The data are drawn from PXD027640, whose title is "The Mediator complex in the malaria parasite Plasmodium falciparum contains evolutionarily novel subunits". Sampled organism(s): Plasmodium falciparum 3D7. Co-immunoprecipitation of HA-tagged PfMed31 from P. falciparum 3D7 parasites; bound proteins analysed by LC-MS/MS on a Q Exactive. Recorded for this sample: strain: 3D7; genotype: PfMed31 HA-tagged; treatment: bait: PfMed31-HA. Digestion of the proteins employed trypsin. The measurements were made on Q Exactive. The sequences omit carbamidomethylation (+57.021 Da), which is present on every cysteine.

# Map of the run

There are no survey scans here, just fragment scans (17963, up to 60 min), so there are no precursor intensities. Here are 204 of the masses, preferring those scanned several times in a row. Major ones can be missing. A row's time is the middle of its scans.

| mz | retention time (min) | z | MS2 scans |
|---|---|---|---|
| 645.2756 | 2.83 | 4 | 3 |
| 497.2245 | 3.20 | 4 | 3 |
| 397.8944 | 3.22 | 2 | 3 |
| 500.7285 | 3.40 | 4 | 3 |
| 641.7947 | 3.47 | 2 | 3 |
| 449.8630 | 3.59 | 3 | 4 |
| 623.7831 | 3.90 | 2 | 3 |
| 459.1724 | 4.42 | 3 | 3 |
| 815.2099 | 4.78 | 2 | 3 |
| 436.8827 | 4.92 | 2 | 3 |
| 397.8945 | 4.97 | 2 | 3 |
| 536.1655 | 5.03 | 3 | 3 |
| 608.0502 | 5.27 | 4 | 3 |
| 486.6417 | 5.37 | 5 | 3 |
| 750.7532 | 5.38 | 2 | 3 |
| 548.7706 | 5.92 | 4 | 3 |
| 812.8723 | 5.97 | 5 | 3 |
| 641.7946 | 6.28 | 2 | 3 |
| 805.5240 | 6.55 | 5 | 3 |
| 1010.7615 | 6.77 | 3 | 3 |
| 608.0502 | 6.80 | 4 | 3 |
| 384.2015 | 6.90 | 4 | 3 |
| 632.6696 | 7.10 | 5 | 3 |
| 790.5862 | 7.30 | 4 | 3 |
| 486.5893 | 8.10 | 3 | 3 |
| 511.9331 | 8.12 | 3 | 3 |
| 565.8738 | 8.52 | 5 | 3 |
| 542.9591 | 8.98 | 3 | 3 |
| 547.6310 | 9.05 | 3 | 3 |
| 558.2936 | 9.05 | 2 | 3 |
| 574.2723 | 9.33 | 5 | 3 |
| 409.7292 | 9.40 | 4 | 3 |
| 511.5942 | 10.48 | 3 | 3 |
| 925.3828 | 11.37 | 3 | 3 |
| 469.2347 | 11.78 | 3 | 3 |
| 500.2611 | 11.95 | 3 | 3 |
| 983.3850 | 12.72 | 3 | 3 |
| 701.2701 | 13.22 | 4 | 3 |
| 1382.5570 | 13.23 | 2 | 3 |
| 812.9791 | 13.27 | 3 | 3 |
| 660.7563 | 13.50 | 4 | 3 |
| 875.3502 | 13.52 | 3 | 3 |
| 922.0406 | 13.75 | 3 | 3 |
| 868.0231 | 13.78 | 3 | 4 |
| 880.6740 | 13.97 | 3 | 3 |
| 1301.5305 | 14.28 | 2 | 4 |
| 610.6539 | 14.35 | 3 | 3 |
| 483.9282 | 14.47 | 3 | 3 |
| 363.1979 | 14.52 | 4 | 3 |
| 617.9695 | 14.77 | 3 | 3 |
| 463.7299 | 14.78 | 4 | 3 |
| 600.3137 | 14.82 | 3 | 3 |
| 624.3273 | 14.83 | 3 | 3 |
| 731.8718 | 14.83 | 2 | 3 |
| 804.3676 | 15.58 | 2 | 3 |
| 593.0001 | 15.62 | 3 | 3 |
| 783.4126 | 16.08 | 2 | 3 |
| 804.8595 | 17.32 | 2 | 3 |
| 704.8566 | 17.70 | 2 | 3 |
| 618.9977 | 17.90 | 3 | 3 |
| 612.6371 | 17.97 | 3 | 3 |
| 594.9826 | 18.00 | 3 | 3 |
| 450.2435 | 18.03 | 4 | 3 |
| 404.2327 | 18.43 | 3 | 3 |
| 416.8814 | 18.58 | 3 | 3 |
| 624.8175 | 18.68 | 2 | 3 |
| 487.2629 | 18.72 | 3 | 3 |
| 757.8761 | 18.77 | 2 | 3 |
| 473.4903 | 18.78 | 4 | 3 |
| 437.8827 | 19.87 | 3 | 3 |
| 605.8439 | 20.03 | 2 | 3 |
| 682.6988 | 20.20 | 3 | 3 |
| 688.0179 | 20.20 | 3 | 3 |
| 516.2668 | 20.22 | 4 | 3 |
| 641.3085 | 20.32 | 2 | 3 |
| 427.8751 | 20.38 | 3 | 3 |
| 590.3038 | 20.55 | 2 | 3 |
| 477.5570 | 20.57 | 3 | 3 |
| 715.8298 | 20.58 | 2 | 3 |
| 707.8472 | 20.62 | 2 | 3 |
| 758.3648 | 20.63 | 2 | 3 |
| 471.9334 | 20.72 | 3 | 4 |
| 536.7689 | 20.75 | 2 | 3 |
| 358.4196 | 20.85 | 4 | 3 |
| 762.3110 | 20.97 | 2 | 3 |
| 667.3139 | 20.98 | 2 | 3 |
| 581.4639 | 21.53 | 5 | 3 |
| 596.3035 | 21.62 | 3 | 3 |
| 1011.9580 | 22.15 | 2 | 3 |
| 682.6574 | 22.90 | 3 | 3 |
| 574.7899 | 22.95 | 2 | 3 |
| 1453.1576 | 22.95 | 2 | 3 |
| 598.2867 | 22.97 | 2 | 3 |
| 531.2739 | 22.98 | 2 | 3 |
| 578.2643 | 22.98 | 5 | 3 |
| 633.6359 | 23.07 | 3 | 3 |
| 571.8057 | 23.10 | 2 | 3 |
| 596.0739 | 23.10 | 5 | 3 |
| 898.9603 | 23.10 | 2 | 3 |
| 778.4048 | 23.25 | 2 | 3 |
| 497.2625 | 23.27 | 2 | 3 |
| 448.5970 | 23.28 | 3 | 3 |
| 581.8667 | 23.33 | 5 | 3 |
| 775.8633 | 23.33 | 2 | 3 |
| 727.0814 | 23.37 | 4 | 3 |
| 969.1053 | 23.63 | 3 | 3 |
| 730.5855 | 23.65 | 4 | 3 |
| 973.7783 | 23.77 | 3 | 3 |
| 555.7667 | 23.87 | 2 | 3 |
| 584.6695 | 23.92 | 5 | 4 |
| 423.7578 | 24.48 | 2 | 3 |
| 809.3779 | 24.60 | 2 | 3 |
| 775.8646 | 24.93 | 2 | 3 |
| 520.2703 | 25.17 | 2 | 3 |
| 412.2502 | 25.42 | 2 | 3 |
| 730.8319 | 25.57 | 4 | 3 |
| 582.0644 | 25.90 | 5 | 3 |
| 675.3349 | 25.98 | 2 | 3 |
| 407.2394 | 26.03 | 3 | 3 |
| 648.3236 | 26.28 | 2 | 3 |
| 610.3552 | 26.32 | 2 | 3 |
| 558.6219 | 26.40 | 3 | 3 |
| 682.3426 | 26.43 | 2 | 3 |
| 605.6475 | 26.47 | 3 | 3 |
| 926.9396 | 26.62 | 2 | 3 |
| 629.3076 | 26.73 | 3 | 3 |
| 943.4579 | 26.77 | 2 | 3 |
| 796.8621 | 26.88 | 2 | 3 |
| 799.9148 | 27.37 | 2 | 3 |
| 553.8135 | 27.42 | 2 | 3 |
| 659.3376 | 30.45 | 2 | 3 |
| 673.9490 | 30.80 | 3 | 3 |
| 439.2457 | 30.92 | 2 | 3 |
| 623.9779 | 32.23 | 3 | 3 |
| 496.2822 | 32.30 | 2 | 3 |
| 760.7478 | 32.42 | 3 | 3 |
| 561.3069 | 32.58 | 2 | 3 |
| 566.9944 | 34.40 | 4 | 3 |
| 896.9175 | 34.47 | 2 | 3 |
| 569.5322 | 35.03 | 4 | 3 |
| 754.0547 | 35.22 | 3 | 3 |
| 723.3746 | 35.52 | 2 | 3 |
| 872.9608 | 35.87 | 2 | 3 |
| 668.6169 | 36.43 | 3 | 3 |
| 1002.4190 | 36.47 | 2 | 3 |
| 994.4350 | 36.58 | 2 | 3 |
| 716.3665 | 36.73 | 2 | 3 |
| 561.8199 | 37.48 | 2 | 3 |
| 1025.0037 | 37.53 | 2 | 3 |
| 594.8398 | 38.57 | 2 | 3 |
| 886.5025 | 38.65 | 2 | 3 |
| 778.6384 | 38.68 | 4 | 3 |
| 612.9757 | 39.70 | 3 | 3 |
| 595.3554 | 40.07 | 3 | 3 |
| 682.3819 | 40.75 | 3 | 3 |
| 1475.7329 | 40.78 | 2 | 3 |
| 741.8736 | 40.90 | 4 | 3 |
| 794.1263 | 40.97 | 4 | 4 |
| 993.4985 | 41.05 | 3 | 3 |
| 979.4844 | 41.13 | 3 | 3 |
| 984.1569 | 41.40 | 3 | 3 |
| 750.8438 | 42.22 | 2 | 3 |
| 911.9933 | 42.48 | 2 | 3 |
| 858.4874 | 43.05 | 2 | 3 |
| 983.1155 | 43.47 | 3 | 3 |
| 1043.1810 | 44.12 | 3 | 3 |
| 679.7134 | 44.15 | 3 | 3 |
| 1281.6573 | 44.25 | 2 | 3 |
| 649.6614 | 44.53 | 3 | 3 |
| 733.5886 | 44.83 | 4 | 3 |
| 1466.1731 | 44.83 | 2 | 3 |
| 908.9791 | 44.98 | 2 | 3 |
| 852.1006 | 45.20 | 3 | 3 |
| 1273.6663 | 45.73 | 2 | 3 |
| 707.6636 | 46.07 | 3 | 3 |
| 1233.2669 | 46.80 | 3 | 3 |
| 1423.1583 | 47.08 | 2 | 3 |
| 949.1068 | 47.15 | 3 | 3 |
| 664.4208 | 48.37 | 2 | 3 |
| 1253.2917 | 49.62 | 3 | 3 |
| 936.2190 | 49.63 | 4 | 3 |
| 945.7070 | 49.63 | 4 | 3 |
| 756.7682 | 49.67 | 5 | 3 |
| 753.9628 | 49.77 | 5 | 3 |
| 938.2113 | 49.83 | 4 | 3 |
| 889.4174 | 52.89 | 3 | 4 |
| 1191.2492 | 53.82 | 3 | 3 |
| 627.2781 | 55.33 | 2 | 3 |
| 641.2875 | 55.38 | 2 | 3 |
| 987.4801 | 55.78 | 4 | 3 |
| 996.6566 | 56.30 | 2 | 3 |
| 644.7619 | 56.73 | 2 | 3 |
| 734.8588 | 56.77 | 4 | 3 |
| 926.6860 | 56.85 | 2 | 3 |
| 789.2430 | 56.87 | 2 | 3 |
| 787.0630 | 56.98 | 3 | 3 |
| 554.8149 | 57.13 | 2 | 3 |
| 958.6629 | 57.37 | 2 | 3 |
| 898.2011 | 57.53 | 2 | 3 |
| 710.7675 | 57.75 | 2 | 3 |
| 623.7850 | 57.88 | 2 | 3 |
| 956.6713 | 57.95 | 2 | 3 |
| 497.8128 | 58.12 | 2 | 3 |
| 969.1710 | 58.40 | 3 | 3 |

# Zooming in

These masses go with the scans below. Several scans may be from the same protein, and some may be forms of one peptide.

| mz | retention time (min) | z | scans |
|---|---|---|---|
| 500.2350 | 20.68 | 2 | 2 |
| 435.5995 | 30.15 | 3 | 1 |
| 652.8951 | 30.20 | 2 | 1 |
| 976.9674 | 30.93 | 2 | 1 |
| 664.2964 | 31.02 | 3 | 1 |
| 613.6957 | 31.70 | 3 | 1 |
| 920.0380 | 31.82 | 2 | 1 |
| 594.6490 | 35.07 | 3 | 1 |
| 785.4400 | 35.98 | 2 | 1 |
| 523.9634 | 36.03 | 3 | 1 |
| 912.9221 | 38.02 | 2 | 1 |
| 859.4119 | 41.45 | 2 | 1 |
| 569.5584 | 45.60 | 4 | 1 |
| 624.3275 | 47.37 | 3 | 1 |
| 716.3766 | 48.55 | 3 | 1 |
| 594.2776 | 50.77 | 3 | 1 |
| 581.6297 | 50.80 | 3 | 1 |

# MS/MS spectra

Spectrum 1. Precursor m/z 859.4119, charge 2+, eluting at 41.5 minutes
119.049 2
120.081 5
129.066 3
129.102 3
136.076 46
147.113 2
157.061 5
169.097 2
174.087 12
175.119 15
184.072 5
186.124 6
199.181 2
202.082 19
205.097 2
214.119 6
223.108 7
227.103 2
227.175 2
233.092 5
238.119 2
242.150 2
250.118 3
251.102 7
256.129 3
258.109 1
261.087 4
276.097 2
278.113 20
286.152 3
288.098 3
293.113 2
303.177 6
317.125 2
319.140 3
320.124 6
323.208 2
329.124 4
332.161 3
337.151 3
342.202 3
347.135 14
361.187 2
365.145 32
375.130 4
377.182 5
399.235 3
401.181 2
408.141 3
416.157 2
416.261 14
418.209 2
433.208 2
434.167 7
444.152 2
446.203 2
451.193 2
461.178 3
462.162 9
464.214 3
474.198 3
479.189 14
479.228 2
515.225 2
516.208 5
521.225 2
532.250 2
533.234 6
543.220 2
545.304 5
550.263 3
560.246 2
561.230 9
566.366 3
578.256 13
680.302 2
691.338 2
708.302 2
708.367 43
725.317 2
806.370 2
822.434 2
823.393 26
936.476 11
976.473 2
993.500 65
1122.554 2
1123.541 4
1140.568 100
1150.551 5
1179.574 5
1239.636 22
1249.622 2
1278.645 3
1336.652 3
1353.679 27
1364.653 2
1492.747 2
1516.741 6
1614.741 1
Potential peptides:
  NSYNVFGIDYELQR - 99%
Protein: Mediator of RNA polymerase II transcription subunit 7 (PF3D7_0822100, Q8IB55)
Peak labels: 120.08 [F immonium], 136.08 [Y immonium], 174.09 [a2], 175.12 [y1], 184.07 [b2-H2O], 186.12 [int NV-CO], 202.08 [b2], 205.10 [int FG], 214.12 [int NV], 223.11 [int SY-CO], 233.09 [int SY-H2O], 242.15 [int LQ], 250.12 [int YN-CO], 251.10 [int SY], 278.11 [int YN], 286.15 [y2-NH3], 293.11 [int YE], 303.18 [y2], 337.15 [a3], 347.14 [b3-H2O], 361.19 [int NVF], 365.15 [b3], 377.18 [int YNV], 399.24 [y3-NH3], 408.14 [int DYE], 416.26 [y3], 418.21 [int NVFG], 433.21 [int FGID], 451.19 [a4], 461.18 [b4-H2O], 462.16 [b4-NH3], 464.21 [int SYNV], 479.19 [b4], 521.23 [int IDYE], 545.30 [y4], 550.26 [a5], 560.25 [b5-H2O], 561.23 [b5-NH3], 578.26 [b5], 691.34 [y5-NH3], 708.30 [b6-NH3], 708.37 [y5], 806.37 [y6-NH3], 823.39 [y6], 936.48 [y7], 976.47 [y8-NH3], 993.50 [y8], 1122.55 [y9-H2O], 1123.54 [y9-NH3], 1140.57 [y9], 1239.64 [y10], 1336.65 [y11-NH3], 1353.68 [y11], 1516.74 [y12]

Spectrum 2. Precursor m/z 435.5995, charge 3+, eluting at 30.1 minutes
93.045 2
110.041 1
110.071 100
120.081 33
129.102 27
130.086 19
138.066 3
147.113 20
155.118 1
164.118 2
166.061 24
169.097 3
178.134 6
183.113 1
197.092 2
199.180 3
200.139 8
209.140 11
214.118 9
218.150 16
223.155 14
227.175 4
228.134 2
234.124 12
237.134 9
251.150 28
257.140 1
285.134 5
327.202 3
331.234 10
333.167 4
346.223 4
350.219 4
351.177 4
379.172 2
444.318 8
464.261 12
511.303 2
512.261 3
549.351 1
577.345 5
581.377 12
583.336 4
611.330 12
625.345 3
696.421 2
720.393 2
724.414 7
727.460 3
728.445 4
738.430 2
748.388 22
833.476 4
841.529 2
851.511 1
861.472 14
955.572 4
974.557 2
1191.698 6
Potential peptides:
  IHVNLFHILAK - 99%
Protein: Mediator of RNA polymerase II transcription subunit 7 (PF3D7_0822100, Q8IB55)
Peak labels: 110.07 [H immonium], 120.08 [F immonium], 129.10 [y1-H2O], 130.09 [y1-NH3], 147.11 [y1], 199.18 [int IL-CO], 200.14 [y2-H2O], 209.14 [int HV-CO], 214.12 [int VN], 218.15 [y2], 223.16 [a2], 227.18 [int IL], 228.13 [int NL], 237.13 [int HV], 251.15 [b2], 257.14 [int FH-CO], 285.13 [int FH], 327.20 [int VNL], 331.23 [y3], 350.22 [b3], 351.18 [int HVN], 444.32 [y4], 464.26 [b4], 511.30 [int LFHI], 512.26 [int NLFH], 549.35 [a5], 577.35 [b5], 581.38 [y5], 696.42 [a6], 724.41 [b6], 728.45 [y6], 833.48 [a7], 841.53 [y7], 861.47 [b7], 955.57 [y8], 974.56 [b8], 1191.70 [y10]

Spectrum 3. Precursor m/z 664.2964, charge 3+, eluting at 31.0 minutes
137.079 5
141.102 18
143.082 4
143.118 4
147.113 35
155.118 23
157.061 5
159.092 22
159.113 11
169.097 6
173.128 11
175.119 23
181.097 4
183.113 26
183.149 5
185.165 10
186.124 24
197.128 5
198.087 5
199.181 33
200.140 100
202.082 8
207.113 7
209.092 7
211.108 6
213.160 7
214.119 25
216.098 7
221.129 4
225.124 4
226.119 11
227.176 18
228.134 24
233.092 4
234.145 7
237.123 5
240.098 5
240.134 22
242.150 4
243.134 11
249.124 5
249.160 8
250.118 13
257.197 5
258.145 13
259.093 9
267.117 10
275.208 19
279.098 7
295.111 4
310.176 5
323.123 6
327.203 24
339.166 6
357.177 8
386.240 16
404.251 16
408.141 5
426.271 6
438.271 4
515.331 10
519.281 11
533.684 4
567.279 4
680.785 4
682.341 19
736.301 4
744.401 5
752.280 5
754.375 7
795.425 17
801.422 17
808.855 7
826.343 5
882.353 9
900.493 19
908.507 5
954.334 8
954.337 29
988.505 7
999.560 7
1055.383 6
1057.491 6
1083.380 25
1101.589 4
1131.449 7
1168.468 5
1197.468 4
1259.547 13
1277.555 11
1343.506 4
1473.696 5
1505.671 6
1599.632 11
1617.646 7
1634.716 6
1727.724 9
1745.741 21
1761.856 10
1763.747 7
Potential peptides:
  NIEELDSDEILYDEKK, carrying a calcium ion in place of two protons (+37.947 Da) at an undetermined site - 90%
Protein: Mediator of RNA polymerase II transcription subunit 7 (PF3D7_0822100, Q8IB55)
Peak labels: 147.11 [y1], 200.14 [a2], 211.11 [b2-NH3], 228.13 [b2], 257.20 [y2-H2O], 275.21 [y2], 339.17 [b3-H2O], 357.18 [b3], 386.24 [y3-H2O], 404.25 [y3], 408.14 [int YDE], 519.28 [y4], 682.34 [y5], 795.43 [y6], 808.86 [y13-H2O++], 908.51 [y7], 954.34 [b8], 1055.38 [a9], 1083.38 [b9], 1259.55 [y10-H2O], 1277.56 [y10], 1505.67 [y12], 1634.72 [y13], 1745.74 [y14-H2O], 1763.75 [y14]

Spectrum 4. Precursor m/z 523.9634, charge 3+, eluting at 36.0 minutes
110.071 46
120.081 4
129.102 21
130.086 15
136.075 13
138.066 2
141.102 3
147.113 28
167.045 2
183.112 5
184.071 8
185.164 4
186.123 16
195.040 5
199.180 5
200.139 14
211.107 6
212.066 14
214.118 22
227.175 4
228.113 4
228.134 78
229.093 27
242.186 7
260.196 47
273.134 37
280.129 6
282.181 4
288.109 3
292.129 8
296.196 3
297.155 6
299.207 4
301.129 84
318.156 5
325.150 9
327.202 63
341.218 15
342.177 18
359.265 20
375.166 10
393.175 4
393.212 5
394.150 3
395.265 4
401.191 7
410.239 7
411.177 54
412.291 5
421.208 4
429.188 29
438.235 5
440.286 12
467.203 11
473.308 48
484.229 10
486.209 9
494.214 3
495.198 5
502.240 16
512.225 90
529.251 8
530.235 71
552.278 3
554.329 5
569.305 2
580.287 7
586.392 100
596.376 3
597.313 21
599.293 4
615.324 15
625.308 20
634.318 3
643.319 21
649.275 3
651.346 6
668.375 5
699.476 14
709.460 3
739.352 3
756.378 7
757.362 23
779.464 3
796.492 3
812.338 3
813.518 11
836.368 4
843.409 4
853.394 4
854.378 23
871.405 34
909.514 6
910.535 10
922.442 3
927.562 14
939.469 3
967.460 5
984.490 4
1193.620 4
Potential peptides:
  HYQTINNIINVLK - 99%
Protein: Mediator of RNA polymerase II transcription subunit 7 (PF3D7_0822100, Q8IB55)
Peak labels: 110.07 [H immonium], 129.10 [y1-H2O], 130.09 [y1-NH3], 136.08 [Y immonium], 147.11 [y1], 186.12 [int NV-CO], 199.18 [int II-CO], 200.14 [int IN-CO], 214.12 [int NV], 227.18 [int II], 228.13 [int IN], 229.09 [int NN], 242.19 [y2-H2O], 260.20 [y2], 273.13 [a2], 292.13 [int YQ], 301.13 [b2], 327.20 [int INV], 341.22 [int NII], 342.18 [int INN], 359.27 [y3], 375.17 [int YQT-H2O], 393.18 [int YQT], 401.19 [a3], 411.18 [b3-H2O], 429.19 [b3], 440.29 [int IINV], 473.31 [y4], 484.23 [b8-NH3++], 502.24 [a4], 512.23 [b4-H2O], 530.24 [b4], 586.39 [y5], 615.32 [a5], 625.31 [b5-H2O], 643.32 [b5], 699.48 [y6], 739.35 [b6-H2O], 757.36 [b6], 796.49 [y7-NH3], 813.52 [y7], 843.41 [a7], 853.39 [b7-H2O], 854.38 [b7-NH3], 871.41 [b7], 910.54 [y8-NH3], 927.56 [y8], 967.46 [b8-NH3], 984.49 [b8]

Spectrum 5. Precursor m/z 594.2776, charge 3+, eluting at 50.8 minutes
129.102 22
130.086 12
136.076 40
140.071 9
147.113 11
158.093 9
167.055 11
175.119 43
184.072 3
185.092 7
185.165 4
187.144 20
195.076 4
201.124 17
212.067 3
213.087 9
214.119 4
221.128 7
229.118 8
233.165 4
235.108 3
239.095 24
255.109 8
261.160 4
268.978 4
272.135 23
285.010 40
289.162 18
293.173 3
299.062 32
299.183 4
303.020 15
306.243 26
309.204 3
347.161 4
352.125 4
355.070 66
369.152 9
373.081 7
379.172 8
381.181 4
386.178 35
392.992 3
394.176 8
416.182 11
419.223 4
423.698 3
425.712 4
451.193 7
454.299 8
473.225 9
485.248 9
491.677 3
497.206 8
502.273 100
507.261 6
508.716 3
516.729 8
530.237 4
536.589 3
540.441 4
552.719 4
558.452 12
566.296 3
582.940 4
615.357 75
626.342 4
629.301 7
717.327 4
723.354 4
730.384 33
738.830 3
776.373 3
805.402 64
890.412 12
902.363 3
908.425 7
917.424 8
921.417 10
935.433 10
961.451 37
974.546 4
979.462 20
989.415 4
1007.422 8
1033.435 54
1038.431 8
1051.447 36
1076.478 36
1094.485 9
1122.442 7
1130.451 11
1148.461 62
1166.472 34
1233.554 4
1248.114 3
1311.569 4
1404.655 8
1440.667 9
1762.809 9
Potential peptides:
  ETFFLLFDDIVNNR with a calcium ion in place of two protons (+37.947 Da); the site is not settled - 40%
Protein: Mediator of RNA polymerase II transcription subunit 7 (PF3D7_0822100, Q8IB55), if the peptide is right
Peak labels: 158.09 [y1-NH3], 175.12 [y1], 213.09 [b2-H2O], 272.14 [y2-NH3], 289.16 [y2], 386.18 [y3-NH3], 485.25 [y4-NH3], 502.27 [y4], 615.36 [y5], 730.38 [y6], 1033.44 [b8-H2O], 1051.45 [b8], 1148.46 [b9-H2O], 1166.47 [b9]

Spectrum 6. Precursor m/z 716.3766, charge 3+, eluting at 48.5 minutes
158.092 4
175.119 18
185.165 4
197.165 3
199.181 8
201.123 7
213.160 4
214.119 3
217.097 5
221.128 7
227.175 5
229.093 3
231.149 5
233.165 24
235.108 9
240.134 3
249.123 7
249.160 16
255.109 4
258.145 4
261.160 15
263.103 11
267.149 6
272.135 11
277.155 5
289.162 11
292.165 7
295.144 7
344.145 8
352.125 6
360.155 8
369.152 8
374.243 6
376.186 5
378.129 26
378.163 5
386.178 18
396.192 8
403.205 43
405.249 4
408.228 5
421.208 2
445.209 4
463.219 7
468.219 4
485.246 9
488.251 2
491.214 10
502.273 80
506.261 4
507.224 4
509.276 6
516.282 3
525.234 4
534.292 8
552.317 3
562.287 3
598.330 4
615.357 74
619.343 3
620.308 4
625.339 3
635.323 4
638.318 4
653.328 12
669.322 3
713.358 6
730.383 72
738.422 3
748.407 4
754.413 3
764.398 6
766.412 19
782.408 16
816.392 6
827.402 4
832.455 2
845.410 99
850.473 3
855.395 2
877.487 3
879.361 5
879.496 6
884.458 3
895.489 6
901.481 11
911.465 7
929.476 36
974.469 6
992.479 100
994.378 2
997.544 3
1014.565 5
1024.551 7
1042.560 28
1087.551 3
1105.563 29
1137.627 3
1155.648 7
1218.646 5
Potential peptides:
  IYKETFFLLFDDIVNNR - 99%
Protein: Mediator of RNA polymerase II transcription subunit 7 (PF3D7_0822100, Q8IB55)
Peak labels: 158.09 [y1-NH3], 175.12 [y1], 185.17 [int IV-CO], 199.18 [int LL-CO], 213.16 [int IV], 214.12 [int VN], 221.13 [int TF-CO], 227.18 [int LL], 229.09 [int NN], 233.17 [int FL-CO], 235.11 [int FD-CO], 240.13 [int KE-H2O], 249.12 [int TF], 249.16 [a2], 258.15 [int KE], 261.16 [int FL], 263.10 [int FD], 267.15 [int FF-CO], 272.14 [y2-NH3], 277.16 [b2], 289.16 [y2], 292.17 [int YK], 295.14 [int FF], 344.15 [int DDI], 360.16 [int ETF-H2O], 374.24 [int FLL], 376.19 [int LFD], 378.13 [int FDD], 378.16 [int ETF], 386.18 [y3-NH3], 396.19 [int TFF], 403.21 [y3], 405.25 [b3], 408.23 [int FFL], 421.21 [int YKE], 485.25 [y4-NH3], 491.21 [int LFDD], 502.27 [y4], 506.26 [int KETF], 509.28 [int TFFL], 516.28 [b4-H2O], 525.23 [int ETFF], 534.29 [b4], 598.33 [y5-NH3], 615.36 [y5], 713.36 [y6-NH3], 730.38 [y6], 754.41 [a6], 764.40 [b6-H2O], 782.41 [b6], 827.40 [y7-H2O], 845.41 [y7], 901.48 [a7], 911.47 [b7-H2O], 929.48 [b7], 974.47 [y8-H2O], 992.48 [y8], 1014.57 [a8], 1024.55 [b8-H2O], 1042.56 [b8], 1087.55 [y9-H2O], 1105.56 [y9], 1137.63 [b9-H2O], 1155.65 [b9], 1218.65 [y10]

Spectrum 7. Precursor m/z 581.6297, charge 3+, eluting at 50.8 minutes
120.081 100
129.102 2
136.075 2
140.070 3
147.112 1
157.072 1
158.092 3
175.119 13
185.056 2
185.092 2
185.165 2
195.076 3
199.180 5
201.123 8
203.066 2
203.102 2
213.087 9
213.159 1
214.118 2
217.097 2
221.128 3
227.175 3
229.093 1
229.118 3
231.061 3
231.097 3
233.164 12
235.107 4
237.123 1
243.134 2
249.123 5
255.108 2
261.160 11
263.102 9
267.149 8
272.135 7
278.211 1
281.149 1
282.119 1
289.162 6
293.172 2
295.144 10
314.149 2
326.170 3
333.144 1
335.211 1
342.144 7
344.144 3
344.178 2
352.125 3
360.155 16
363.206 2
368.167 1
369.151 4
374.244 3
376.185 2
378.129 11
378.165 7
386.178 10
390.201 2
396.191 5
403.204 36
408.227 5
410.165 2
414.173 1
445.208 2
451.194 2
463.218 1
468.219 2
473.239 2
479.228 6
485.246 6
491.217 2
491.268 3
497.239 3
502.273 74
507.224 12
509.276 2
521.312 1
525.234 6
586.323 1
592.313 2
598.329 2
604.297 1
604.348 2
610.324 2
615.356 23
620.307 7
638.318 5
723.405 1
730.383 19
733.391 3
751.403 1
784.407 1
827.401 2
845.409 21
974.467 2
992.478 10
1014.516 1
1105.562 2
Relative to scan 6, the neutral mass is about 404.24 Da lighter. The peaks in common include that scan's y2, y3, y4, y5, y6, y7, y8 and y9. Shifted by that mass: that scan's b6 to 378.17 (b3 here), b7 to 525.23 (b4 here), b8 to 638.32 (b5 here), b9 to 751.40 (b6 here).
Potential peptides:
  ETFFLLFDDIVNNR - 99%
Protein: Mediator of RNA polymerase II transcription subunit 7 (PF3D7_0822100, Q8IB55)
Peak labels: 120.08 [F immonium], 158.09 [y1-NH3], 175.12 [y1], 185.17 [int IV-CO], 199.18 [int LL-CO], 201.12 [int DI-CO], 203.07 [int DD-CO], 203.10 [a2], 213.09 [b2-H2O], 213.16 [int IV], 214.12 [int VN], 221.13 [int TF-CO], 227.18 [int LL], 229.09 [int NN], 229.12 [int DI], 231.06 [int DD], 231.10 [b2], 233.16 [int FL-CO], 235.11 [int FD-CO], 249.12 [int TF], 261.16 [int FL], 263.10 [int FD], 267.15 [int FF-CO], 272.14 [y2-NH3], 289.16 [y2], 295.14 [int FF], 344.14 [int DDI], 360.16 [b3-H2O], 374.24 [int FLL], 376.19 [int LFD], 378.13 [int FDD], 378.17 [b3], 386.18 [y3-NH3], 396.19 [int TFF], 403.20 [y3], 408.23 [int FFL], 485.25 [y4-NH3], 491.22 [int LFDD], 497.24 [a4], 502.27 [y4], 507.22 [b4-H2O], 509.28 [int TFFL], 521.31 [int FFLL], 525.23 [b4], 598.33 [y5-NH3], 610.32 [a5], 615.36 [y5], 620.31 [b5-H2O], 638.32 [b5], 723.41 [a6], 730.38 [y6], 733.39 [b6-H2O], 751.40 [b6], 827.40 [y7-H2O], 845.41 [y7], 974.47 [y8-H2O], 992.48 [y8], 1105.56 [y9]

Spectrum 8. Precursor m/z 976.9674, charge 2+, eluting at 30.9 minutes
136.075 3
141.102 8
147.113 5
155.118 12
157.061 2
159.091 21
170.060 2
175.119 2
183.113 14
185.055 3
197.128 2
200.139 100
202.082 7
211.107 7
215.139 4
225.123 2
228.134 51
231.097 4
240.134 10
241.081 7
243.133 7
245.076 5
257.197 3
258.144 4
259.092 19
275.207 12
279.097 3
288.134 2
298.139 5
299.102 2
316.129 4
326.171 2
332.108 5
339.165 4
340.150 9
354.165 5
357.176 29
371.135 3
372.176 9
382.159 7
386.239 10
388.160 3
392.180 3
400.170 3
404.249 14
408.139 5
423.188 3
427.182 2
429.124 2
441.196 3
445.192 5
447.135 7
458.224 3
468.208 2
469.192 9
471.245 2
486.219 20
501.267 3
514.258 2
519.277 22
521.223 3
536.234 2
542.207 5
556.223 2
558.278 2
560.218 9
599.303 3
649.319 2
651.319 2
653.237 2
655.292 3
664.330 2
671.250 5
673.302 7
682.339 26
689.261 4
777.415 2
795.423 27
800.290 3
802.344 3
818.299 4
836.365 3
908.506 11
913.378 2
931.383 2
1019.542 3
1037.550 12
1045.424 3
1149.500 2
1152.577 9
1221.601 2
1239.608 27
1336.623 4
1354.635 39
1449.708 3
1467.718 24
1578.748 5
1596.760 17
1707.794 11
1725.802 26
Against scan 3, the neutral mass is about 37.95 Da lighter. Recurring here: scan 3's b3, y1, y2, y3, y4, y5, y6 and y7. Shifted by that mass: scan 3's b9 to 1045.42, y10 to 1239.61, y12 to 1467.72, y13 to 1596.76, y14 to 1725.80.
Potential peptides:
  NIEELDSDEILYDEKK - 99%
Protein: Mediator of RNA polymerase II transcription subunit 7 (PF3D7_0822100, Q8IB55)
Peak labels: 136.08 [Y immonium], 147.11 [y1], 200.14 [a2], 211.11 [b2-NH3], 215.14 [int IE-CO], 225.12 [int IE-H2O], 228.13 [b2], 231.10 [int EE-CO], 240.13 [int EK-H2O], 241.08 [int EE-H2O], 243.13 [int IE], 245.08 [int DE], 257.20 [y2-H2O], 258.14 [int EK], 259.09 [int EE], 275.21 [y2], 279.10 [int YD], 332.11 [int SDE], 339.17 [b3-H2O], 340.15 [b3-NH3], 354.17 [int IEE-H2O], 357.18 [b3], 372.18 [int IEE], 386.24 [y3-H2O], 392.18 [int LYD], 404.25 [y3], 408.14 [int YDE], 445.19 [int ELDS], 447.14 [int DSDE], 458.22 [a4], 468.21 [b4-H2O], 469.19 [b4-NH3], 471.25 [int DEIL], 486.22 [b4], 501.27 [y4-H2O], 519.28 [y4], 521.22 [int LYDE], 536.23 [int YDEK], 599.30 [b5], 664.33 [y5-H2O], 682.34 [y5], 777.42 [y6-H2O], 795.42 [y6], 908.51 [y7], 1019.54 [y8-H2O], 1037.55 [y8], 1045.42 [b9], 1152.58 [y9], 1221.60 [y10-H2O], 1239.61 [y10], 1336.62 [y11-H2O], 1354.64 [y11], 1449.71 [y12-H2O], 1467.72 [y12], 1578.75 [y13-H2O], 1596.76 [y13], 1707.79 [y14-H2O], 1725.80 [y14]

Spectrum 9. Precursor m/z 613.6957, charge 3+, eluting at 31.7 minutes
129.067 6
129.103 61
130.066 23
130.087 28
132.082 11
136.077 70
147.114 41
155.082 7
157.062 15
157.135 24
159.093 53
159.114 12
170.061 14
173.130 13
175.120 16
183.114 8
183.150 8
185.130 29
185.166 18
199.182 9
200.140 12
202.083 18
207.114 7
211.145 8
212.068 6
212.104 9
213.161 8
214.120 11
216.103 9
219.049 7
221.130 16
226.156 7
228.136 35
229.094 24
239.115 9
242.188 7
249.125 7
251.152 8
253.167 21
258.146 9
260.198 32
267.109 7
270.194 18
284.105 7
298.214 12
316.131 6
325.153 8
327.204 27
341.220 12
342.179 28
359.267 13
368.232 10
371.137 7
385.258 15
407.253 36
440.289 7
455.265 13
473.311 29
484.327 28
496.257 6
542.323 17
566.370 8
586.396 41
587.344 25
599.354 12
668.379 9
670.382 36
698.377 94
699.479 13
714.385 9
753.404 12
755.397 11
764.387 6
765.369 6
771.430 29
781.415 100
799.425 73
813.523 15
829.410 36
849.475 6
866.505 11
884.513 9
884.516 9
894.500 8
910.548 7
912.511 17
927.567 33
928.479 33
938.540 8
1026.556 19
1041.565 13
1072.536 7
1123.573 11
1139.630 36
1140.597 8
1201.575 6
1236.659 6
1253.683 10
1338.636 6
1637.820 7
Relative to scan 4, this peptide measures about 269.20 Da heavier. The peaks in common include that scan's y1, y2, y3, y4, y5, y6, y7 and y8. Moved by the same mass: that scan's b3 to 698.38 (b5 here), b4 to 799.43 (b6 here), b5 to 912.51 (b7 here), b6 to 1026.56 (b8 here), b7 to 1140.60 (b9 here).
Potential peptides:
  LRHYQTINNIINVLK - 90%
Protein: Mediator of RNA polymerase II transcription subunit 7 (PF3D7_0822100, Q8IB55)
Peak labels: 129.10 [y1-H2O], 130.09 [y1-NH3], 136.08 [Y immonium], 147.11 [y1], 185.17 [int VL-CO], 200.14 [int IN-CO], 213.16 [int VL], 214.12 [int NV], 228.14 [int IN], 229.09 [int NN], 242.19 [y2-H2O], 253.17 [b2-NH3], 260.20 [y2], 270.19 [b2], 327.20 [int INV], 341.22 [int NII], 342.18 [int INN], 359.27 [y3], 407.25 [b3], 440.29 [int IINV], 455.27 [int INNI], 473.31 [y4], 586.40 [y5], 670.38 [a5], 698.38 [b5], 699.48 [y6], 771.43 [a6], 781.42 [b6-H2O], 799.43 [b6], 813.52 [y7], 884.52 [a7], 894.50 [b7-H2O], 910.55 [y8-NH3], 912.51 [b7], 927.57 [y8], 1026.56 [b8], 1123.57 [b9-NH3], 1140.60 [b9], 1236.66 [b10-NH3], 1253.68 [b10]

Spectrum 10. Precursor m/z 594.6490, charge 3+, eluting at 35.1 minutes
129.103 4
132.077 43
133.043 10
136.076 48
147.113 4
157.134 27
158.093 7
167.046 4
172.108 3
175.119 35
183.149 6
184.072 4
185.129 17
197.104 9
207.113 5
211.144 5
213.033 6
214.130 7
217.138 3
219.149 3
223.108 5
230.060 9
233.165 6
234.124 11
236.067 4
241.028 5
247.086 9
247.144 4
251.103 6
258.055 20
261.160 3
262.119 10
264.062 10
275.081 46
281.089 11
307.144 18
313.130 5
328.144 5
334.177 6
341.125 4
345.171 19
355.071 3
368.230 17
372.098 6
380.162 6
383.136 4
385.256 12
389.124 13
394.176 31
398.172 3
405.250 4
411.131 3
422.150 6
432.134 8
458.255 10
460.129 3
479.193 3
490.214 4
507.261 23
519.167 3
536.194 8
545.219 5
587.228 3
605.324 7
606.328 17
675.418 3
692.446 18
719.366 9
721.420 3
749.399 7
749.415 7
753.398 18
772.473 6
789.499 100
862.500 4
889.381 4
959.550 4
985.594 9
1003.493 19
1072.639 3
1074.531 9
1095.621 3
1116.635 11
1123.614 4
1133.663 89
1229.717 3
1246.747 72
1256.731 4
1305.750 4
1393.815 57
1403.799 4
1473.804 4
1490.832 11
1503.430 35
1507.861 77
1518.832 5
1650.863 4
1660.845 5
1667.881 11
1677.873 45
Potential peptides:
  NCNFIMGRPPPLPLR - 99%
Protein: Mediator of RNA polymerase II transcription subunit 7 (PF3D7_0822100, Q8IB55)
Peak labels: 133.04 [C(cam) immonium], 158.09 [y1-NH3], 175.12 [y1], 183.15 [int PL-CO], 211.14 [int PL], 214.13 [int GR], 233.17 [int FI-CO], 234.12 [int NF-CO], 247.09 [a2], 258.06 [b2-NH3], 261.16 [int FI], 262.12 [int NF], 275.08 [b2], 345.17 [int MGR], 368.23 [y3-NH3], 372.10 [b3-NH3], 385.26 [y3], 389.12 [b3], 405.25 [int PPPL], 422.15 [int CNF], 458.26 [int IMGR], 519.17 [b4-NH3], 536.19 [b4], 675.42 [y6-NH3], 692.45 [y6], 772.47 [y7-NH3], 789.50 [y7], 985.59 [y9-NH3], 1116.64 [y10-NH3], 1133.66 [y10], 1229.72 [y11-NH3], 1246.75 [y11], 1393.82 [y12], 1490.83 [y13-NH3], 1507.86 [y13], 1650.86 [y14-NH3], 1667.88 [y14]
Further peaks fit a co-eluting peptide: LAYSFVLSCK [z=2] - 147.11 [y1], 185.13 [b2], 307.14 [y2], 394.18 [y3], 507.26 [y4], 606.33 [y5], 753.40 [y6], 1003.49 [y8], 1074.53 [y9]

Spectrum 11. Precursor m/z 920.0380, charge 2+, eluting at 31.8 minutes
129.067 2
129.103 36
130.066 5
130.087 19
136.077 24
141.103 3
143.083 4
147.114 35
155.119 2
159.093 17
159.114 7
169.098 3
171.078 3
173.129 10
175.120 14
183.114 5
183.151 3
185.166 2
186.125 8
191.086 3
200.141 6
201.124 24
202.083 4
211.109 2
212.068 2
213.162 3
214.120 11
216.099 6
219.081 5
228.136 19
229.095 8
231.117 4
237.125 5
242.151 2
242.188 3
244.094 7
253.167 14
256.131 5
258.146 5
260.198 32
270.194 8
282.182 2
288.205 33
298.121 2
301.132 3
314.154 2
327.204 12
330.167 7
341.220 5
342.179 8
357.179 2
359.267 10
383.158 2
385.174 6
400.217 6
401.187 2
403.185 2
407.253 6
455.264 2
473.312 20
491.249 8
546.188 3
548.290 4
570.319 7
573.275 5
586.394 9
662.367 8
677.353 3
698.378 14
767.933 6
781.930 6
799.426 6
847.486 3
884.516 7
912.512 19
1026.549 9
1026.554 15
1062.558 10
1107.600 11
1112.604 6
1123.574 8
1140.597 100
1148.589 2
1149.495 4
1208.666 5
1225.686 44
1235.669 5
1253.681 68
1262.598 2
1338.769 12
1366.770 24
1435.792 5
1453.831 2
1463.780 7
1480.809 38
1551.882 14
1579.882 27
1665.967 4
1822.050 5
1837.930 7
Same neutral mass as scan 9, in a different charge state and at about the same time. Shared peaks include that scan's b8, b9, b10, y1, y2, y3, y4 and y5.
Potential peptides:
  LRHYQTINNIINVLK - 90%
Protein: Mediator of RNA polymerase II transcription subunit 7 (PF3D7_0822100, Q8IB55)
Peak labels: 129.10 [y1-H2O], 130.09 [y1-NH3], 136.08 [Y immonium], 147.11 [y1], 185.17 [int VL-CO], 186.13 [int NV-CO], 200.14 [int IN-CO], 213.16 [int VL], 214.12 [int NV], 228.14 [int IN], 229.10 [int NN], 242.19 [y2-H2O], 253.17 [b2-NH3], 260.20 [y2], 270.19 [b2], 301.13 [int HY], 327.20 [int INV], 341.22 [int NII], 342.18 [int INN], 359.27 [y3], 407.25 [b3], 455.26 [int INNI], 473.31 [y4], 570.32 [b4], 586.39 [y5], 698.38 [b5], 781.93 [b13-NH3++], 799.43 [b6], 884.52 [a7], 912.51 [b7], 1026.55 [b8], 1112.60 [a9], 1123.57 [b9-NH3], 1140.60 [b9], 1225.69 [a10], 1235.67 [b10-H2O], 1253.68 [b10], 1338.77 [a11], 1366.77 [b11], 1463.78 [b12-NH3], 1480.81 [b12], 1551.88 [y13-H2O], 1579.88 [b13]

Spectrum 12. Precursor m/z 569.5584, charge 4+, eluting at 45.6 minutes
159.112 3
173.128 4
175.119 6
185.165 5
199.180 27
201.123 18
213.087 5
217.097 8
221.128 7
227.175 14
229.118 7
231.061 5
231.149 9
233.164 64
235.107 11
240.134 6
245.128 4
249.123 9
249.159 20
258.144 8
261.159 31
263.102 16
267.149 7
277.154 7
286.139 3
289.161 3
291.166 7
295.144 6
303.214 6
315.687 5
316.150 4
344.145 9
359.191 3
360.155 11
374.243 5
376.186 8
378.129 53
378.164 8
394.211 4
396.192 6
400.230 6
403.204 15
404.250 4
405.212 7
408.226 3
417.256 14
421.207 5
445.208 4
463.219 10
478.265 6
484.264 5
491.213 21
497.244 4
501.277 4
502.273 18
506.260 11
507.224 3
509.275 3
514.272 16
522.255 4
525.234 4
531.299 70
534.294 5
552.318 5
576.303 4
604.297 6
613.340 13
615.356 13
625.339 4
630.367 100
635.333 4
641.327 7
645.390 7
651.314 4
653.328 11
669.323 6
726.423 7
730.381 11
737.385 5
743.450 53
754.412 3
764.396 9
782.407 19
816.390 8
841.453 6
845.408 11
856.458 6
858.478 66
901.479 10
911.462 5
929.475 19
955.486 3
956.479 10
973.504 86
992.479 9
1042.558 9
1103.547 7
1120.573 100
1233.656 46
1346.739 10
Compared with scan 6, the neutral mass is about 128.10 Da heavier. Recurring here: scan 6's b2, b4, b6, b7 and b8. Moved by the same mass: that scan's y1 to 303.21 (y2 here), y2 to 417.26 (y3 here), y3 to 531.30 (y4 here), y4 to 630.37 (y5 here), y5 to 743.45 (y6 here).
Potential peptides:
  IYKETFFLLFDDIVNNRK - 99%
Protein: Mediator of RNA polymerase II transcription subunit 7 (PF3D7_0822100, Q8IB55)
Peak labels: 199.18 [int LL-CO], 201.12 [int DI-CO], 221.13 [int TF-CO], 227.18 [int LL], 229.12 [int DI], 231.06 [int DD], 233.16 [int FL-CO], 235.11 [int FD-CO], 240.13 [int KE-H2O], 249.12 [int TF], 249.16 [a2], 258.14 [int KE], 261.16 [int FL], 263.10 [int FD], 267.15 [int FF-CO], 277.15 [b2], 295.14 [int FF], 303.21 [y2], 315.69 [y5++], 344.15 [int DDI], 359.19 [int KET], 360.16 [int ETF-H2O], 374.24 [int FLL], 376.19 [int LFD], 378.13 [int FDD], 378.16 [int ETF], 396.19 [int TFF], 400.23 [y3-NH3], 408.23 [int FFL], 417.26 [y3], 421.21 [int YKE], 484.26 [int VNNR], 491.21 [int LFDD], 506.26 [int KETF], 509.28 [int TFFL], 514.27 [y4-NH3], 522.26 [int YKET], 525.23 [int ETFF], 531.30 [y4], 534.29 [b4], 613.34 [y5-NH3], 630.37 [y5], 635.33 [b5], 726.42 [y6-NH3], 743.45 [y6], 754.41 [a6], 764.40 [b6-H2O], 782.41 [b6], 841.45 [y7-NH3], 858.48 [y7], 901.48 [a7], 911.46 [b7-H2O], 929.48 [b7], 955.49 [y8-H2O], 956.48 [y8-NH3], 973.50 [y8], 1042.56 [b8], 1103.55 [y9-NH3], 1120.57 [y9], 1233.66 [y10], 1346.74 [y11]

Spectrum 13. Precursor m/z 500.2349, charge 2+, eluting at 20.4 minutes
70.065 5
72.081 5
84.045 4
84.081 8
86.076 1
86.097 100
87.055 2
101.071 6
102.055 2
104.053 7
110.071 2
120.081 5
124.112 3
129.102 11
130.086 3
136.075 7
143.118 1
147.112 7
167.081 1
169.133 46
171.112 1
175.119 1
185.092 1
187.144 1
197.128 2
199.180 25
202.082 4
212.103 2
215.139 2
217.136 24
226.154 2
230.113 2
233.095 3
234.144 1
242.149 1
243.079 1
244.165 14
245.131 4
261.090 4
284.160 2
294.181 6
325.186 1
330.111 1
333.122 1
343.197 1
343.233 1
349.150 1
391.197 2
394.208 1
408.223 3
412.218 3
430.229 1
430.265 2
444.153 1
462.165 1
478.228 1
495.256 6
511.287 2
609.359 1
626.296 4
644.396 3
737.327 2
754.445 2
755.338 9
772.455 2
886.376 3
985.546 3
Potential peptides:
  LMEMSNFK - 99%
Protein: Mediator of RNA polymerase II transcription subunit 7 (PF3D7_0822100, Q8IB55)
Peak labels: 84.05 [E-H2O immonium], 84.08 [K-NH3 immonium], 86.10 [L/I immonium], 87.06 [N immonium], 102.06 [E immonium], 104.05 [M immonium], 120.08 [F immonium], 129.10 [y1-H2O], 130.09 [y1-NH3], 147.11 [y1], 202.08 [int SN], 217.14 [a2], 233.10 [int ME-CO], 243.08 [int ME-H2O], 245.13 [b2], 261.09 [int ME], 294.18 [y2], 333.12 [int MSN], 349.15 [int SNF], 391.20 [y3-NH3], 408.22 [y3], 462.17 [int EMSN], 478.23 [y4-NH3], 495.26 [y4], 626.30 [y5], 737.33 [y6-H2O], 755.34 [y6], 886.38 [y7]

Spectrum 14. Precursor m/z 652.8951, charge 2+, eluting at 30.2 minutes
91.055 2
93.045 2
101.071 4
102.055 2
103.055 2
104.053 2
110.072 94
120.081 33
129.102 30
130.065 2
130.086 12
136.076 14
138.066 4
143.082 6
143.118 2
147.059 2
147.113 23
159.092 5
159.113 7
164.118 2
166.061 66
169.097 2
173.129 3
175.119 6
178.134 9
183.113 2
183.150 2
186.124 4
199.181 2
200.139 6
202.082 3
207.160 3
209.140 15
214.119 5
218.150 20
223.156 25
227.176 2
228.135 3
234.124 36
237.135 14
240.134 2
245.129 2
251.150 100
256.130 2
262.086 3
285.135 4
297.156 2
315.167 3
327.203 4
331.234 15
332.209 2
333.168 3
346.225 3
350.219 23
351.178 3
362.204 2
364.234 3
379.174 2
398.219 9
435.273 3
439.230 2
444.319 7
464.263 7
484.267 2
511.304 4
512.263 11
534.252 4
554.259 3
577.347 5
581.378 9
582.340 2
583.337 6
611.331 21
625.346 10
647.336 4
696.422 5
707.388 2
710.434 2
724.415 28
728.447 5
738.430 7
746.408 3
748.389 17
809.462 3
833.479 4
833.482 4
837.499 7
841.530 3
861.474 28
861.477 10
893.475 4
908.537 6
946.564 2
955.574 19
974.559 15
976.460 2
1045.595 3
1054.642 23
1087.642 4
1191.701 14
Same neutral mass as scan 2, at another charge and at about the same time. Shared peaks include scan 2's y2, y3, y4, y5, y6, y7, y8 and y10.
Potential peptides:
  IHVNLFHILAK - 99%
Protein: Mediator of RNA polymerase II transcription subunit 7 (PF3D7_0822100, Q8IB55)
Peak labels: 110.07 [H immonium], 120.08 [F immonium], 129.10 [y1-H2O], 130.09 [y1-NH3], 147.11 [y1], 186.12 [int VN-CO], 199.18 [int IL-CO], 200.14 [y2-H2O], 209.14 [int HV-CO], 214.12 [int VN], 218.15 [y2], 223.16 [a2], 227.18 [int IL], 228.14 [int NL], 237.14 [int HV], 251.15 [b2], 285.14 [int FH], 327.20 [int VNL], 331.23 [y3], 332.21 [b3-H2O], 350.22 [b3], 351.18 [int HVN], 364.23 [int HIL], 398.22 [int LFH], 435.27 [int HILA], 444.32 [y4], 464.26 [b4], 511.30 [int LFHI], 512.26 [int NLFH], 577.35 [b5], 581.38 [y5], 696.42 [a6], 707.39 [b6-NH3], 724.42 [b6], 728.45 [y6], 833.48 [a7], 841.53 [y7], 861.47 [b7], 946.56 [a8], 955.57 [y8], 974.56 [b8], 1054.64 [y9], 1087.64 [b9], 1191.70 [y10]

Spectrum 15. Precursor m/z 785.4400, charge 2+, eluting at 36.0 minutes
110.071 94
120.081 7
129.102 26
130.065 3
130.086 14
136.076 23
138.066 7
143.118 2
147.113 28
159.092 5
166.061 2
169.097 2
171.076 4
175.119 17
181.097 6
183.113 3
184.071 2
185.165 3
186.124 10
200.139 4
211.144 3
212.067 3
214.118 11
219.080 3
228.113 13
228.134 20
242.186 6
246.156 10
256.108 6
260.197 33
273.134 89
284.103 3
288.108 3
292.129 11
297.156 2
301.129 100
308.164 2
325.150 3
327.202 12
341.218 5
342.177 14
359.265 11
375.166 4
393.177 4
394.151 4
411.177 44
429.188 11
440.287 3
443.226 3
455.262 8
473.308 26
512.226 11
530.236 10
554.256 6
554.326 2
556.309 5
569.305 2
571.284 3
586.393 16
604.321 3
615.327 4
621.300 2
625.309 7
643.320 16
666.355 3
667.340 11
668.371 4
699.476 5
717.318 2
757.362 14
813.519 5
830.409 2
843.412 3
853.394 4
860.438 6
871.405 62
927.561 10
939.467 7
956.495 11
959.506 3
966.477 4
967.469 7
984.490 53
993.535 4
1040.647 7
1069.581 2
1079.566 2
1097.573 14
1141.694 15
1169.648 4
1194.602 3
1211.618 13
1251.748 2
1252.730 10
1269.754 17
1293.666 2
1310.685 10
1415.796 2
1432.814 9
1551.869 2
Same neutral mass as scan 4, in a different charge state and at about the same time. Recurring here: that scan's y1, y2, y3, y4, y5, y6, y7 and y8.
Potential peptides:
  HYQTINNIINVLK - 99%
Protein: Mediator of RNA polymerase II transcription subunit 7 (PF3D7_0822100, Q8IB55)
Peak labels: 110.07 [H immonium], 129.10 [y1-H2O], 130.09 [y1-NH3], 136.08 [Y immonium], 147.11 [y1], 186.12 [int NV-CO], 200.14 [int IN-CO], 214.12 [int NV], 228.13 [int IN], 242.19 [y2-H2O], 260.20 [y2], 273.13 [a2], 292.13 [int YQ], 301.13 [b2], 327.20 [int INV], 341.22 [int NII], 342.18 [int INN], 359.27 [y3], 375.17 [int YQT-H2O], 393.18 [int YQT], 411.18 [b3-H2O], 429.19 [b3], 440.29 [int IINV], 443.23 [int TINN], 455.26 [int INNI], 473.31 [y4], 512.23 [b4-H2O], 530.24 [b4], 586.39 [y5], 615.33 [a5], 625.31 [b5-H2O], 643.32 [b5], 699.48 [y6], 757.36 [b6], 813.52 [y7], 843.41 [a7], 853.39 [b7-H2O], 871.41 [b7], 927.56 [y8], 956.50 [a8], 966.48 [b8-H2O], 967.47 [b8-NH3], 984.49 [b8], 1040.65 [y9], 1069.58 [a9], 1079.57 [b9-H2O], 1097.57 [b9], 1141.69 [y10], 1211.62 [b10], 1251.75 [y11-H2O], 1252.73 [y11-NH3], 1269.75 [y11], 1293.67 [b11-NH3], 1310.69 [b11], 1415.80 [y12-NH3], 1432.81 [y12]

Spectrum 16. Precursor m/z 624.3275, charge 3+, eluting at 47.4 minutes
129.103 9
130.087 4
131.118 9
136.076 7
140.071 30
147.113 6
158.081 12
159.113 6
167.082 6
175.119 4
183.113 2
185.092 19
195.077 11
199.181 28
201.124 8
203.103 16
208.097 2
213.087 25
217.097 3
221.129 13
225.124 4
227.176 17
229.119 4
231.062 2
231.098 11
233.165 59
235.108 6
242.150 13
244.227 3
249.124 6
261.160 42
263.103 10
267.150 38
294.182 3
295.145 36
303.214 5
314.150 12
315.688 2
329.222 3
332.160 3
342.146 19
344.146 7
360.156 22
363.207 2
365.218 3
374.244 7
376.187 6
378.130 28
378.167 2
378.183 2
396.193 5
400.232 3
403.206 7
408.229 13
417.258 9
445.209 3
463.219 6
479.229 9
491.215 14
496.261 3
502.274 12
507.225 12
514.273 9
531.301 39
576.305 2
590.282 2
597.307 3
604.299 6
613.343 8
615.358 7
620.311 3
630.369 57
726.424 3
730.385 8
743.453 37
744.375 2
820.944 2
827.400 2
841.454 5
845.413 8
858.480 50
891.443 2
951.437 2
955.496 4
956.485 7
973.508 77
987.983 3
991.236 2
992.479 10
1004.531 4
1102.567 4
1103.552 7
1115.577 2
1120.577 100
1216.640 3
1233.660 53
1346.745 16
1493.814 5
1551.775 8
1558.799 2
Compared with scan 7, this peptide measures about 128.09 Da heavier. The peaks in common include that scan's b2 and b3. Shifted by that mass: that scan's y1 to 303.21 (y2 here), y2 to 417.26 (y3 here), y3 to 531.30 (y4 here), y4 to 630.37 (y5 here), y5 to 743.45 (y6 here).
Potential peptides:
  ETFFLLFDDIVNNRK - 99%
Protein: Mediator of RNA polymerase II transcription subunit 7 (PF3D7_0822100, Q8IB55)
Peak labels: 129.10 [y1-H2O], 130.09 [y1-NH3], 147.11 [y1], 199.18 [int LL-CO], 201.12 [int DI-CO], 203.10 [a2], 213.09 [b2-H2O], 221.13 [int TF-CO], 227.18 [int LL], 229.12 [int DI], 231.06 [int DD], 231.10 [b2], 233.17 [int FL-CO], 235.11 [int FD-CO], 249.12 [int TF], 261.16 [int FL], 263.10 [int FD], 267.15 [int FF-CO], 295.15 [int FF], 303.21 [y2], 315.69 [y5++], 344.15 [int DDI], 360.16 [b3-H2O], 374.24 [int FLL], 376.19 [int LFD], 378.13 [int FDD], 378.17 [b3], 378.18 [int TFF-H2O], 396.19 [int TFF], 400.23 [y3-NH3], 408.23 [int FFL], 417.26 [y3], 491.22 [int LFDD], 507.23 [b4-H2O], 514.27 [y4-NH3], 531.30 [y4], 613.34 [y5-NH3], 620.31 [b5-H2O], 630.37 [y5], 726.42 [y6-NH3], 743.45 [y6], 820.94 [y13++], 841.45 [y7-NH3], 858.48 [y7], 955.50 [y8-H2O], 956.49 [y8-NH3], 973.51 [y8], 1102.57 [y9-H2O], 1103.55 [y9-NH3], 1120.58 [y9], 1216.64 [y10-NH3], 1233.66 [y10], 1346.75 [y11], 1493.81 [y12]
Further peaks fit a co-eluting peptide: LQLFFTMAFK [z=2] - 242.15 [b2], 294.18 [y2], 365.22 [y3], 496.26 [y4], 597.31 [y5], 744.38 [y6], 891.44 [y7], 1004.53 [y8]

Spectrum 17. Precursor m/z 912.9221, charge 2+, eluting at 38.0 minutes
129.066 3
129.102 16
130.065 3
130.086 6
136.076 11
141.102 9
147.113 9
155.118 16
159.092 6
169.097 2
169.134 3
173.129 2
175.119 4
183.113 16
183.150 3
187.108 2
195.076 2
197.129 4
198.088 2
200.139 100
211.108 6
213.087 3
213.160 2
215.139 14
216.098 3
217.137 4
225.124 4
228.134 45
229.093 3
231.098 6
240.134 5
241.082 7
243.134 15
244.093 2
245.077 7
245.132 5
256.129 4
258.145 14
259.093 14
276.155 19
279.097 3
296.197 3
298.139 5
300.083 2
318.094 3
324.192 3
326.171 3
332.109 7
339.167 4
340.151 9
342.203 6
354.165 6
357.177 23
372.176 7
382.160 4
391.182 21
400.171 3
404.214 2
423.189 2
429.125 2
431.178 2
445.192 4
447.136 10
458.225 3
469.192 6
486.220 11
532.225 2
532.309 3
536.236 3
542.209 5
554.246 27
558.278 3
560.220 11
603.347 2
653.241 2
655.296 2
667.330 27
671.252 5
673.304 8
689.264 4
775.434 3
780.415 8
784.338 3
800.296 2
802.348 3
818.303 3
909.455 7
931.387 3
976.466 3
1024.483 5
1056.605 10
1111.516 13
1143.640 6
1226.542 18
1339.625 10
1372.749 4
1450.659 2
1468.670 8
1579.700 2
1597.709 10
Against scan 8, the neutral mass is about 128.09 Da lighter. Recurring here: that scan's b2, b3, b4 and y1. Moved by the same mass: scan 8's y3 to 276.16 (y2 here), y4 to 391.18 (y3 here), y5 to 554.25 (y4 here), y6 to 667.33 (y5 here), y7 to 780.42 (y6 here).
Potential peptides:
  NIEELDSDEILYDEK - 99%
Protein: Mediator of RNA polymerase II transcription subunit 7 (PF3D7_0822100, Q8IB55)
Peak labels: 129.10 [y1-H2O], 130.09 [y1-NH3], 136.08 [Y immonium], 147.11 [y1], 200.14 [a2], 211.11 [b2-NH3], 215.14 [int IE-CO], 225.12 [int IE-H2O], 228.13 [b2], 231.10 [int EE-CO], 241.08 [int EE-H2O], 243.13 [int IE], 245.08 [int DE], 258.15 [y2-H2O], 259.09 [int EE], 276.16 [y2], 279.10 [int YD], 300.08 [int DSD-H2O], 318.09 [int DSD], 332.11 [int SDE], 339.17 [b3-H2O], 340.15 [b3-NH3], 354.17 [int IEE-H2O], 357.18 [b3], 372.18 [int IEE], 391.18 [y3], 431.18 [int LDSD], 445.19 [int ELDS], 447.14 [int DSDE], 458.23 [a4], 469.19 [b4-NH3], 486.22 [b4], 536.24 [y4-H2O], 554.25 [y4], 667.33 [y5], 780.42 [y6], 784.34 [b7-NH3], 909.46 [y7], 1024.48 [y8], 1111.52 [y9], 1226.54 [y10], 1339.63 [y11], 1450.66 [y12-H2O], 1468.67 [y12], 1579.70 [y13-H2O], 1597.71 [y13]

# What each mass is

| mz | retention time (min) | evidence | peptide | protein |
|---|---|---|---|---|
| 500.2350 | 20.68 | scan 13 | LMEMSNFK | Mediator of RNA polymerase II transcription subunit 7 (Q8IB55) |
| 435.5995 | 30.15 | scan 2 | IHVNLFHILAK | Mediator of RNA polymerase II transcription subunit 7 (Q8IB55) |
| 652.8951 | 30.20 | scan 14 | IHVNLFHILAK | Mediator of RNA polymerase II transcription subunit 7 (Q8IB55) |
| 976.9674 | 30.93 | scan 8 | NIEELDSDEILYDEKK | Mediator of RNA polymerase II transcription subunit 7 (Q8IB55) |
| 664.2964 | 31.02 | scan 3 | NIEELDSDEILYDEKK plus a calcium ion in place of two protons (+37.947 Da), site not determined | Mediator of RNA polymerase II transcription subunit 7 (Q8IB55) |
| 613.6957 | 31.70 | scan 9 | LRHYQTINNIINVLK | Mediator of RNA polymerase II transcription subunit 7 (Q8IB55) |
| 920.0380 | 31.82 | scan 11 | LRHYQTINNIINVLK | Mediator of RNA polymerase II transcription subunit 7 (Q8IB55) |
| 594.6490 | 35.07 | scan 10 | NCNFIMGRPPPLPLR | Mediator of RNA polymerase II transcription subunit 7 (Q8IB55) |
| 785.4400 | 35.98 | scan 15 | HYQTINNIINVLK | Mediator of RNA polymerase II transcription subunit 7 (Q8IB55) |
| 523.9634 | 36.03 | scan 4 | HYQTINNIINVLK | Mediator of RNA polymerase II transcription subunit 7 (Q8IB55) |
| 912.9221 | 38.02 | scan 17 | NIEELDSDEILYDEK | Mediator of RNA polymerase II transcription subunit 7 (Q8IB55) |
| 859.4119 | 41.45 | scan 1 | NSYNVFGIDYELQR | Mediator of RNA polymerase II transcription subunit 7 (Q8IB55) |
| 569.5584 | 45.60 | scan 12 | IYKETFFLLFDDIVNNRK | Mediator of RNA polymerase II transcription subunit 7 (Q8IB55) |
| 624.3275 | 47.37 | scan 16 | ETFFLLFDDIVNNRK | Mediator of RNA polymerase II transcription subunit 7 (Q8IB55) |
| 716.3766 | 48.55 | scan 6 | IYKETFFLLFDDIVNNR | Mediator of RNA polymerase II transcription subunit 7 (Q8IB55) |
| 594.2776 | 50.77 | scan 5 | ETFFLLFDDIVNNR with a calcium ion in place of two protons (+37.947 Da) (unlocalised) (only a guess) | Mediator of RNA polymerase II transcription subunit 7 (Q8IB55), if the peptide is right |
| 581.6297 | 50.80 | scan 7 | ETFFLLFDDIVNNR | Mediator of RNA polymerase II transcription subunit 7 (Q8IB55) |

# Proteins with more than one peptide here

- Scans 1, 2, 3, 4, 6, 7, 8, 9, 10, 11, 12, 13, 14, 15, 16 and 17: 12 peptides of Mediator of RNA polymerase II transcription subunit 7 (PF3D7_0822100, Q8IB55). These scans cover residues 28-35, 73-117, 129-146 and 158-183 of its 234 residues. Scan 5 may belong here too.